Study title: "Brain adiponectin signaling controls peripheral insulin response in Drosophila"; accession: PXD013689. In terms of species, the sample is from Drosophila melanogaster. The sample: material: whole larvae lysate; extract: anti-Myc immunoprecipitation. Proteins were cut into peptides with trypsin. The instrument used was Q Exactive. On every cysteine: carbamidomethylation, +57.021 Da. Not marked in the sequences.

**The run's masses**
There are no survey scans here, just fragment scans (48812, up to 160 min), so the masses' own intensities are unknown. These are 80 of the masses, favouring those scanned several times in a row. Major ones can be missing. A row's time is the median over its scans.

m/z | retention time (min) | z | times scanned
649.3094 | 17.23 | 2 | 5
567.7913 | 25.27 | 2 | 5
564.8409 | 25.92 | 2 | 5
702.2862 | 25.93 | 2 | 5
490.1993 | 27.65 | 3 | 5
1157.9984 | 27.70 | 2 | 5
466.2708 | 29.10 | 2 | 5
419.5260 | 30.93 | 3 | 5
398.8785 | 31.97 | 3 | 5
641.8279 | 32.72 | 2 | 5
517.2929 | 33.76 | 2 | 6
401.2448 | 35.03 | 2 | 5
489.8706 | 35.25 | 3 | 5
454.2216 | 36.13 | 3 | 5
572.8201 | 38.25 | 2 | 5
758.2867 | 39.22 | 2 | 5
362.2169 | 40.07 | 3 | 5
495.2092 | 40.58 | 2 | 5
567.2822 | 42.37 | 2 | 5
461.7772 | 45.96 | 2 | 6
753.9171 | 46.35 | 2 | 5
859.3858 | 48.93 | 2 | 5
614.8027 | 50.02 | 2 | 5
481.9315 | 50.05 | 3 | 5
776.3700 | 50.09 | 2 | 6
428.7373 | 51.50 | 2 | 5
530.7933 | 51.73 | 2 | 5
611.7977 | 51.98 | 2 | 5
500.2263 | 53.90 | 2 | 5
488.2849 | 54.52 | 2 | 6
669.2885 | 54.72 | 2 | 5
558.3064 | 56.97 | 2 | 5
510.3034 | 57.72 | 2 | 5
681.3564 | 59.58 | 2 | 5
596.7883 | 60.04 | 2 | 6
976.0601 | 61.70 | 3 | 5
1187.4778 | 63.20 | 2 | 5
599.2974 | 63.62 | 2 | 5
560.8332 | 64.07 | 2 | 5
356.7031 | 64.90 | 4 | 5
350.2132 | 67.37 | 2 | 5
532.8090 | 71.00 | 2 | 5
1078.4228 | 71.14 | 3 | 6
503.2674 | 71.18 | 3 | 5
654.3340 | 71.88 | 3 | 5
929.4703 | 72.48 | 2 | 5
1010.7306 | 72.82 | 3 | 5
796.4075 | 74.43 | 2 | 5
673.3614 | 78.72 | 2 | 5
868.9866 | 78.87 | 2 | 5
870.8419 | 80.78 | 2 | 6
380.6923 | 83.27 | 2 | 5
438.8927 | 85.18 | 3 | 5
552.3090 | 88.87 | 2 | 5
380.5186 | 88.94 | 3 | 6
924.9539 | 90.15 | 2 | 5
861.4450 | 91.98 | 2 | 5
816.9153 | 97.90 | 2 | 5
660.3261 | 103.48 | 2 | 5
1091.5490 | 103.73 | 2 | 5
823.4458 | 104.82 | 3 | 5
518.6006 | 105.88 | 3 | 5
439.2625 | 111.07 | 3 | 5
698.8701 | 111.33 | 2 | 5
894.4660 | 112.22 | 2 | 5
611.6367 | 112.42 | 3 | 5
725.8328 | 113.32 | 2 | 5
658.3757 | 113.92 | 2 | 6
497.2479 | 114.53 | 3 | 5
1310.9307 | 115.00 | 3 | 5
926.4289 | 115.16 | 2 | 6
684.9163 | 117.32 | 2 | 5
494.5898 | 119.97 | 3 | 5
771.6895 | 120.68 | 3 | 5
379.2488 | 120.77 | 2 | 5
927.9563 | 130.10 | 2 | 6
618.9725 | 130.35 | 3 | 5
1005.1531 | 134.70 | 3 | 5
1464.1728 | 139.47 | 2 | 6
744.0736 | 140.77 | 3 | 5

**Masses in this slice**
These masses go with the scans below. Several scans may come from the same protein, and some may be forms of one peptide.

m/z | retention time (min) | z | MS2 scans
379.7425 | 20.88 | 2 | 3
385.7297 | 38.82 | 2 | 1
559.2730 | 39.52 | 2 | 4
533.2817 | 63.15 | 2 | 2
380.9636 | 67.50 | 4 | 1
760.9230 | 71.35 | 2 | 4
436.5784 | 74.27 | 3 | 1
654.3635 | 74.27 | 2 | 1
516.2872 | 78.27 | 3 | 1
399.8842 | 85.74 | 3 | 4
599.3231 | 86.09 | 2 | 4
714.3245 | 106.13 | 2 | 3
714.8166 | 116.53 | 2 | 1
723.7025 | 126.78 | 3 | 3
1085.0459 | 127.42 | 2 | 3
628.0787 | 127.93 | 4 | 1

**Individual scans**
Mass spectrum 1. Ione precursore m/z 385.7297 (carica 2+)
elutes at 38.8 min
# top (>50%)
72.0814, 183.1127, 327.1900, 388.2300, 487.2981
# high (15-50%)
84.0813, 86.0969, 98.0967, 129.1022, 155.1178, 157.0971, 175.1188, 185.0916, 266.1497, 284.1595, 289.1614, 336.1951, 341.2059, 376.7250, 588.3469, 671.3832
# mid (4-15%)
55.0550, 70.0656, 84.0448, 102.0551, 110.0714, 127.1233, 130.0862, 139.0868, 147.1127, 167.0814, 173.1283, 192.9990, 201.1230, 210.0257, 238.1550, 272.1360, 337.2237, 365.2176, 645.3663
Annotated peaks: 175.1188 (y1), 289.1614 (y2), 388.2300 (y3), 487.2981 (y4), 588.3469 (y5), 645.3663 (y6), 183.1127 (b2), 284.1595 (b3), 272.1360 (y2-NH3), 266.1497 (b3-H2O), 365.2176 (b4-H2O), 98.0967 (a1), 155.1178 (a2), 376.7250 (precursor-H2O^2+), 173.1283 (int. TV-CO), 201.1230 (int. TV), 72.0814 (immonium V)
Rank 1: [Delta:H(2)C(2)]-VGTVVNR, moderate, 80%

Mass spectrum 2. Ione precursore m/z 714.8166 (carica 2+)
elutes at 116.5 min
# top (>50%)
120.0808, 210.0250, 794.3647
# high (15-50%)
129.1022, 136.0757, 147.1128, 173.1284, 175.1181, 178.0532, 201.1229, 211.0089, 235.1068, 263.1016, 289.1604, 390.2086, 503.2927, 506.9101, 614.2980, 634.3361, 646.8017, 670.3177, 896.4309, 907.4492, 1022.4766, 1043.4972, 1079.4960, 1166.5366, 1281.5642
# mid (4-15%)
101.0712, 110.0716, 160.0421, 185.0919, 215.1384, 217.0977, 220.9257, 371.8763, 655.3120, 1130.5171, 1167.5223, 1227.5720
Annotated peaks: 175.1181 (y1), 289.1604 (y3), 390.2086 (y4), 503.2927 (y5), 634.3361 (y6), 794.3647 (y7), 907.4492 (y8), 1022.4766 (y9), 1079.4960 (y10), 1166.5366 (y11), 1281.5642 (y12), 263.1016 (b2), 235.1068 (a2), 215.1384 (int. IT), 120.0808 (immonium F)
Rank 1: FDSGN[Deamidated]LCMITGGR, very high, 99%

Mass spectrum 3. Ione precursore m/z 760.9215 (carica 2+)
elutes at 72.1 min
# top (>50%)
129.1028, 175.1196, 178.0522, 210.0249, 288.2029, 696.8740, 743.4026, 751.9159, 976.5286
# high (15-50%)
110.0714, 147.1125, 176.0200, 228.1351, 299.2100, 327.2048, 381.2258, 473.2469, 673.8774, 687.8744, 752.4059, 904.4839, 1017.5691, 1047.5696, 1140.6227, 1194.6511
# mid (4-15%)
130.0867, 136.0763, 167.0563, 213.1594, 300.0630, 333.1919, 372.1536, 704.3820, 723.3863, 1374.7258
Annotated peaks: 147.1125 (y1), 381.2258 (y3), 723.3863 (y7), 976.5286 (y9), 1047.5696 (y10), 1194.6511 (y11), 704.3820 (y14^2+), 228.1351 (b3), 327.2048 (b4), 1140.6227 (b12), 1374.7258 (b14), 687.8744 (b14^2+), 129.1028 (y1-H2O), 130.0867 (y1-NH3), 299.2100 (a4), 751.9159 (precursor-H2O^2+), 752.4059 (precursor-NH3^2+), 110.0714 (immonium H)
Rank 1: LGGVFAPRPSTGPHK, very high, 99%

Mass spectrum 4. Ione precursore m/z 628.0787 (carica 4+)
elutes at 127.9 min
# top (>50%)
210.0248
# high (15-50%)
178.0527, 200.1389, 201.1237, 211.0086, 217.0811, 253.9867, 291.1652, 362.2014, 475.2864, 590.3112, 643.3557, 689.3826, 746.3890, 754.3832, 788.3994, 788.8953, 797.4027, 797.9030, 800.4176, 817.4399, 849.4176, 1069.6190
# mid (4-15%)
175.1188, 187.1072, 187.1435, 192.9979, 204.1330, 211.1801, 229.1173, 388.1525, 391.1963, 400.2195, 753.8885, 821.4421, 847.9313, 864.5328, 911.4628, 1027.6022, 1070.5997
Annotated peaks: 204.1330 (y2), 291.1652 (y3), 362.2014 (y4), 475.2864 (y5), 590.3112 (y6), 689.3826 (y7), 817.4399 (y8), 746.3890 (b6), 1069.6190 (b9), 753.8885 (b13^2+), 797.4027 (b14^2+), 788.3994 (b22^3+), 187.1072 (y2-NH3), 800.4176 (y8-NH3), 400.2195 (y8-H2O^2+), 788.8953 (b14-NH3^2+), 187.1435 (a2), 201.1237 (int. DI-CO), 229.1173 (int. DI), 797.9030 (b14^2+ M+1)
Rank 1: TIRYPDPLIHANDSVQVDIASGK, very high, 99%

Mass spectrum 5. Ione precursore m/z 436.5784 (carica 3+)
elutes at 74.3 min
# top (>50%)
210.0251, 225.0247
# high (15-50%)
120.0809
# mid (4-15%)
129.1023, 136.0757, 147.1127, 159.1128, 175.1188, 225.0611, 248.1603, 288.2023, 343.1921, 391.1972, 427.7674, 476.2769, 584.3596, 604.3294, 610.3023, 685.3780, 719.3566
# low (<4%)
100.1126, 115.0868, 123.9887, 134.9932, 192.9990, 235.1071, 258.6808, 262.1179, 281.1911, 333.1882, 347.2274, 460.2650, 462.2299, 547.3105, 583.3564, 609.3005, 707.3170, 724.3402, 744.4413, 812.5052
Annotated peaks: 147.1127 (y1), 248.1603 (y2), 347.2274 (y3), 547.3105 (y5), 604.3294 (y6), 719.3566 (y7), 129.1023 (y1-H2O), 136.0757 (immonium Y)
Rank 1: LKYALN[Deamidated]GAEVTK, high, 90%

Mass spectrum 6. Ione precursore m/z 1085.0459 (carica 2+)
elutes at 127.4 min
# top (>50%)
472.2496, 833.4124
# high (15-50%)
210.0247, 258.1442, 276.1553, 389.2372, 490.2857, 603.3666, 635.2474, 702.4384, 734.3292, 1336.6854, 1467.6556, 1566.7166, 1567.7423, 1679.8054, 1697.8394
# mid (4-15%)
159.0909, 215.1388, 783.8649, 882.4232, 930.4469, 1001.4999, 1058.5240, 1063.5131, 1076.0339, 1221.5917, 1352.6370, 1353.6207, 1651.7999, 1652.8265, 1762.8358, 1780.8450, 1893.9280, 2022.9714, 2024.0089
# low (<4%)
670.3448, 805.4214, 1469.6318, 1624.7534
Annotated peaks: 276.1553 (y2), 389.2372 (y3), 490.2857 (y4), 603.3666 (y5), 702.4384 (y6), 1336.6854 (y12), 1697.8394 (y15), 472.2496 (b4), 670.3448 (b6), 833.4124 (b7), 1001.4999 (b9), 1058.5240 (b10), 1221.5917 (b11), 1352.6370 (b12), 1467.6556 (b13), 734.3292 (b13^2+), 1566.7166 (b14), 783.8649 (b14^2+), 1679.8054 (b15), 1780.8450 (b16), 1893.9280 (b17), 2022.9714 (b18), 258.1442 (y2-H2O), 1762.8358 (b16-H2O), 882.4232 (b16-NH3^2+), 805.4214 (a7), 1651.7999 (a15), 1076.0339 (precursor-H2O^2+), 215.1388 (int. IT), 635.2474 (int. PAGYMD)
Rank 1: VRTDPTYPAGYMDVITLEK, very high, 99%

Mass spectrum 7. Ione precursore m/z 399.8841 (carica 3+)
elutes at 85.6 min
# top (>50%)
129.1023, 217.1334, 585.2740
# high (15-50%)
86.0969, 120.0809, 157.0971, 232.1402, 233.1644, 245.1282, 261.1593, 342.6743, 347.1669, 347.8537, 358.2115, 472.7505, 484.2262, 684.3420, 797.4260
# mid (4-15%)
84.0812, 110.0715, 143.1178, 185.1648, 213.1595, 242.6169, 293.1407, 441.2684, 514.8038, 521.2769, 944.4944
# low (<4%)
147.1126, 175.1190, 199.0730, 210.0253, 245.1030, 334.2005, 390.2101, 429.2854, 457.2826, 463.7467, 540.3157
Annotated peaks: 175.1190 (y1), 232.1402 (y2), 347.1669 (y3), 484.2262 (y4), 242.6169 (y4^2+), 585.2740 (y5), 293.1407 (y5^2+), 684.3420 (y6), 342.6743 (y6^2+), 797.4260 (y7), 944.4944 (y8), 472.7505 (y8^2+), 521.2769 (y9^2+), 347.8537 (y9^3+), 157.0971 (b2), 390.2101 (y7-H2O^2+), 463.7467 (y8-H2O^2+), 129.1023 (a2), 185.1648 (int. LV-CO), 213.1595 (int. LV), 217.1334 (int. PF-CO), 233.1644 (int. FL-CO), 245.1282 (int. PF), 261.1593 (int. FL), 358.2115 (int. PFL), 457.2826 (int. VPFL), 86.0969 (immonium L/I), 110.0715 (immonium H), 120.0809 (immonium F)
Rank 1: GVPFLVTHDGR, very high, 99%

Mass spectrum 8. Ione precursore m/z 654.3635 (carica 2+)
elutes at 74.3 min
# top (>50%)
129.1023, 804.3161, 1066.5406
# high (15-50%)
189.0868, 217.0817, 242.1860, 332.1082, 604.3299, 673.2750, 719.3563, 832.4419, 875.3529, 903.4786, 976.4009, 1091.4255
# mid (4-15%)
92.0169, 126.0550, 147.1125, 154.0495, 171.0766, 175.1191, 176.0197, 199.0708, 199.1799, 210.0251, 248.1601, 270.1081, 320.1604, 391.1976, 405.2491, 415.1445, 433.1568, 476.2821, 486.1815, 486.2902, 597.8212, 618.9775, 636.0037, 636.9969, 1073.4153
Same neutral mass as scan 5, at another charge and at about the same time. Shared peaks include scan 5's y1, y2, y6 and y7.
Annotated peaks: 147.1125 (y1), 248.1601 (y2), 604.3299 (y6), 719.3563 (y7), 903.4786 (y9), 1066.5406 (y10), 597.8212 (y11^2+), 242.1860 (b2), 405.2491 (b3), 476.2821 (b4), 129.1023 (y1-H2O)
Rank 1: LKYALN[Deamidated]GAEVTK, very high, 99%

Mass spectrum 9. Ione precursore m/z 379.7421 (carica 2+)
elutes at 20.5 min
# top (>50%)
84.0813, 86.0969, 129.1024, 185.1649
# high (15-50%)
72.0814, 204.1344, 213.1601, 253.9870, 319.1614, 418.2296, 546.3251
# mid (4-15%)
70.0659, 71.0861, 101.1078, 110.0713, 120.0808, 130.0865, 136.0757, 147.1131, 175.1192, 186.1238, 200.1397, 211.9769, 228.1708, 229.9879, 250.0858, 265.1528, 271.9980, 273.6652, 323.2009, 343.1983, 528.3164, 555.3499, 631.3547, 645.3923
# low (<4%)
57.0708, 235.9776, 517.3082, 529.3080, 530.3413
Annotated peaks: 147.1131 (y1), 204.1344 (y2), 319.1614 (y3), 418.2296 (y4), 546.3251 (y5), 273.6652 (y5^2+), 645.3923 (y6), 323.2009 (y6^2+), 213.1601 (b2), 555.3499 (b5), 129.1024 (y1-H2O), 130.0865 (y1-NH3), 186.1238 (y2-H2O), 528.3164 (y5-H2O), 265.1528 (y5-NH3^2+), 185.1649 (a2), 228.1708 (int. VK), 343.1983 (int. KVD), 72.0814 (immonium V), 84.0813 (immonium K-NH3), 86.0969 (immonium L/I), 101.1078 (immonium K)
Rank 1: LVKVDGK, very high, 99%

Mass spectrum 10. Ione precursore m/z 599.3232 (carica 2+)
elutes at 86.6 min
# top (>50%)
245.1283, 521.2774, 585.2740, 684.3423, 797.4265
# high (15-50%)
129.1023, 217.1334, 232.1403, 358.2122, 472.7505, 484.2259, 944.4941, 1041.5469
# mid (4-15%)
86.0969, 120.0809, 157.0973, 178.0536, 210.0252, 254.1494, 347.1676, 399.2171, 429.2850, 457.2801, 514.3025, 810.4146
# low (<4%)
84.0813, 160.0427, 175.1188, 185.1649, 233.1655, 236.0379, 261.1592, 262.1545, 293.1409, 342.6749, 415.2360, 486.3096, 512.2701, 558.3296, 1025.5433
Same neutral mass as scan 7, in a different charge state. Recurring here: that scan's y5, y5^2+, y6, y6^2+, y7, y8, y8^2+ and y9^2+.
Annotated peaks: 175.1188 (y1), 232.1403 (y2), 347.1676 (y3), 484.2259 (y4), 585.2740 (y5), 293.1409 (y5^2+), 684.3423 (y6), 342.6749 (y6^2+), 797.4265 (y7), 399.2171 (y7^2+), 944.4941 (y8), 472.7505 (y8^2+), 1041.5469 (y9), 521.2774 (y9^2+), 157.0973 (b2), 254.1494 (b3), 514.3025 (b5), 512.2701 (b10^2+), 129.1023 (a2), 486.3096 (a5), 217.1334 (int. PF-CO), 233.1655 (int. FL-CO), 245.1283 (int. PF), 261.1592 (int. FL), 358.2122 (int. PFL), 457.2801 (int. VPFL), 558.3296 (int. PFLVT), 86.0969 (immonium L/I), 120.0809 (immonium F)
Rank 1: GVPFLVTHDGR, very high, 99%

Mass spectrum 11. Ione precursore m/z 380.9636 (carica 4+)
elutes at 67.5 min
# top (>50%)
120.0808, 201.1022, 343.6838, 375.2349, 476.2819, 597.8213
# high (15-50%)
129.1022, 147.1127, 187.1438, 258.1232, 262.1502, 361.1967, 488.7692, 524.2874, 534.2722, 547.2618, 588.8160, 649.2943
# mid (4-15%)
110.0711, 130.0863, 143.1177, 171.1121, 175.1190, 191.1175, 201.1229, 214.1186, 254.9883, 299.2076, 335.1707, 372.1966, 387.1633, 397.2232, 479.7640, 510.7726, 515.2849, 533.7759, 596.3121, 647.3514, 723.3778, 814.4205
Annotated peaks: 147.1127 (y1), 191.1175 (y3^2+), 723.3778 (y7), 488.7692 (y9^2+), 524.2874 (y10^2+), 597.8213 (y11^2+), 647.3514 (y12^2+), 171.1121 (b2), 129.1022 (y1-H2O), 130.0863 (y1-NH3), 479.7640 (y9-H2O^2+), 515.2849 (y10-H2O^2+), 588.8160 (y11-H2O^2+), 143.1177 (a2), 214.1186 (int. GGV), 596.3121 (int. PRPSTG), 110.0711 (immonium H), 120.0808 (immonium F)
Rank 1: LGGVFAPRPSTGPHK, very high, 99%

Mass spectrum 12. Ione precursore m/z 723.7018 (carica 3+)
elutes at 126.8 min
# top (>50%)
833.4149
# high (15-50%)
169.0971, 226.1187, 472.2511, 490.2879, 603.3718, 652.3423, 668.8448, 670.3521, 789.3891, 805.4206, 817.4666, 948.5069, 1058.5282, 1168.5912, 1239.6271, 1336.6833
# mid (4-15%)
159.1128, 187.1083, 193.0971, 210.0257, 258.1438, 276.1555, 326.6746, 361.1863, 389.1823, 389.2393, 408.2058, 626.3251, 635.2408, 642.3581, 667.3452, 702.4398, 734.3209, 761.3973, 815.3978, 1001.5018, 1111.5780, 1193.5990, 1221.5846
The same neutral mass as scan 6, in a different charge state. Recurring here: that scan's b10, b11, y2, y3, y4, y5, y6 and y12.
Annotated peaks: 276.1555 (y2), 389.2393 (y3), 490.2879 (y4), 603.3718 (y5), 702.4398 (y6), 817.4666 (y7), 948.5069 (y8), 1111.5780 (y9), 1168.5912 (y10), 1239.6271 (y11), 1336.6833 (y12), 668.8448 (y12^2+), 472.2511 (b4), 670.3521 (b6), 833.4149 (b7), 1001.5018 (b9), 1058.5282 (b10), 1221.5846 (b11), 258.1438 (y2-H2O), 652.3423 (b6-H2O), 326.6746 (b6-H2O^2+), 815.3978 (b7-H2O), 408.2058 (b7-H2O^2+), 642.3581 (a6), 805.4206 (a7), 1193.5990 (a11), 169.0971 (int. PA), 226.1187 (int. PAG), 389.1823 (int. YPAG)
Rank 1: VRTDPTYPAGYMDVITLEK, very high, 99%

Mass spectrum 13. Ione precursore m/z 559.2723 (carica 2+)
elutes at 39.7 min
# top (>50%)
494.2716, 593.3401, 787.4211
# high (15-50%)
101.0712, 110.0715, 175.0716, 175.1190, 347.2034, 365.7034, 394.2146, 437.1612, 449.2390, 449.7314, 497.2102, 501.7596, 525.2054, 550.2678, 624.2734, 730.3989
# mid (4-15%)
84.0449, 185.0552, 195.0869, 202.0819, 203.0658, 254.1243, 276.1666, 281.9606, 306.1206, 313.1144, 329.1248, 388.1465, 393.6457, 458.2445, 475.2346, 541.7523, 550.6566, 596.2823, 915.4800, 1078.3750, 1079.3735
Annotated peaks: 175.1190 (y1), 276.1666 (y2), 347.2034 (y3), 494.2716 (y4), 593.3401 (y5), 730.3989 (y6), 365.7034 (y6^2+), 787.4211 (y7), 394.2146 (y7^2+), 915.4800 (y8), 458.2445 (y8^2+), 501.7596 (y9^2+), 203.0658 (b2), 388.1465 (b4), 525.2054 (b5), 624.2734 (b6), 449.2390 (y8-H2O^2+), 449.7314 (y8-NH3^2+), 185.0552 (b2-H2O), 313.1144 (b3-H2O), 175.0716 (a2), 497.2102 (a5), 596.2823 (a6), 550.2678 (precursor-H2O^2+), 195.0869 (int. GH), 84.0449 (immonium Q-NH3), 101.0712 (immonium Q), 110.0715 (immonium H)
Rank 1: DSQGHVFATR, very high, 99%

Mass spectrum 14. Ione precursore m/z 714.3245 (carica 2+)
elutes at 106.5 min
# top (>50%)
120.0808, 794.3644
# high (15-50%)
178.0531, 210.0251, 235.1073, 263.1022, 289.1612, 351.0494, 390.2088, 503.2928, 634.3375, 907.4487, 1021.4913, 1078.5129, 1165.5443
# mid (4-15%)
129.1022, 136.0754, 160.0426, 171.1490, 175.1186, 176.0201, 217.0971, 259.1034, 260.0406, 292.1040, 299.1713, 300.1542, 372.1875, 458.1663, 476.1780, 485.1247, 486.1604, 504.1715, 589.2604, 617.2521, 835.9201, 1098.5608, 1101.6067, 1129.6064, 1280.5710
Against scan 2, the neutral mass is about 0.98 Da lighter. Shared peaks include that scan's b2, y1, y3, y4, y5, y6, y7 and y8. Moved by the same mass: that scan's y9 to 1021.4913, y10 to 1078.5129, y11 to 1165.5443, y12 to 1280.5710.
Annotated peaks: 175.1186 (y1), 289.1612 (y3), 390.2088 (y4), 503.2928 (y5), 634.3375 (y6), 794.3644 (y7), 907.4487 (y8), 1021.4913 (y9), 1078.5129 (y10), 1165.5443 (y11), 1280.5710 (y12), 263.1022 (b2), 504.1715 (b5-NH3), 617.2521 (b6-NH3), 235.1073 (a2), 259.1034 (int. SGN), 372.1875 (int. SGNL), 120.0808 (immonium F)
Rank 1: FDSGNLCMITGGR, very high, 99%

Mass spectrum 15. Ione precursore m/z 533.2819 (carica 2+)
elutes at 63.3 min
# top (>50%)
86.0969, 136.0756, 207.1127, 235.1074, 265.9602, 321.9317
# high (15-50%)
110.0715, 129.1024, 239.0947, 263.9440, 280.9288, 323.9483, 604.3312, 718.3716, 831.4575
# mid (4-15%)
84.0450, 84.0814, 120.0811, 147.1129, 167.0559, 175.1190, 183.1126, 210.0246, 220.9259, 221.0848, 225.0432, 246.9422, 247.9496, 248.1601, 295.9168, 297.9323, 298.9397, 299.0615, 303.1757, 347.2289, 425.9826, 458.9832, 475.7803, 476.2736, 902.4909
Relative to scan 8, this peptide measures about 242.16 Da lighter. Shared peaks include scan 8's y1, y2 and y6.
Annotated peaks: 147.1129 (y1), 248.1601 (y2), 347.2289 (y3), 476.2736 (y4), 604.3312 (y6), 718.3716 (y7), 831.4575 (y8), 902.4909 (y9), 235.1074 (b2), 129.1024 (y1-H2O), 207.1127 (a2), 84.0450 (immonium E-H2O), 84.0814 (immonium K-NH3), 86.0969 (immonium L/I), 136.0756 (immonium Y)
Rank 1: YALNGAEVTK, very high, 99%

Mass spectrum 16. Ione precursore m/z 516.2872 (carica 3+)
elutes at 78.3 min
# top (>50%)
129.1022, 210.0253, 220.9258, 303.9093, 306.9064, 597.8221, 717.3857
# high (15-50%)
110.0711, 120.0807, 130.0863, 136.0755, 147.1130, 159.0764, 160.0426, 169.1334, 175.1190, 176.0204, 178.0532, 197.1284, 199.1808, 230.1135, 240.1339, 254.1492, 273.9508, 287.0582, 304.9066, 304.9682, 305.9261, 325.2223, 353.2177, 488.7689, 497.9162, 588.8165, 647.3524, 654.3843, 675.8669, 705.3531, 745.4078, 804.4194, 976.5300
Annotated peaks: none
Rank 1: unknown

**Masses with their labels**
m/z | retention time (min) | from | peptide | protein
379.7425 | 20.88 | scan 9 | LVKVDGK | RpS4
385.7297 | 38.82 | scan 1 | [Delta:H(2)C(2)]-VGTVVNR (uncertain) | RpS4, if the peptide is right
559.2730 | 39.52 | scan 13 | DSQGHVFATR | RpS4
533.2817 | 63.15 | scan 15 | YALNGAEVTK | RpS4
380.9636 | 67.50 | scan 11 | LGGVFAPRPSTGPHK | RpS4
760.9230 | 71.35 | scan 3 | LGGVFAPRPSTGPHK | RpS4
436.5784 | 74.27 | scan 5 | LKYALN[Deamidated]GAEVTK | RpS4
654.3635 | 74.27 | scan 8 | LKYALN[Deamidated]GAEVTK | RpS4
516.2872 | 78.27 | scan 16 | unassigned | -
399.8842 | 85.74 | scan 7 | GVPFLVTHDGR | RpS4
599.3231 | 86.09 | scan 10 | GVPFLVTHDGR | RpS4
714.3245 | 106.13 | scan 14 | FDSGNLCMITGGR | RpS4
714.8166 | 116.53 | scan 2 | FDSGN[Deamidated]LCMITGGR | RpS4
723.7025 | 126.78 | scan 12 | VRTDPTYPAGYMDVITLEK | RpS4
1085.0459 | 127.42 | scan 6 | VRTDPTYPAGYMDVITLEK | RpS4
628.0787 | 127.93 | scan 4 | TIRYPDPLIHANDSVQVDIASGK | RpS4

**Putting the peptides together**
- Scans 2, 3, 4, 5, 6, 7, 8, 9, 10, 11, 12, 13, 14 and 15: 9 peptides of Small ribosomal subunit protein eS4 (RpS4, P41042). These scans cover residues 23-37, 52-63, 69-94, 135-168, 175-187 and 212-221 of its 261 residues. Scan 1 may belong here too.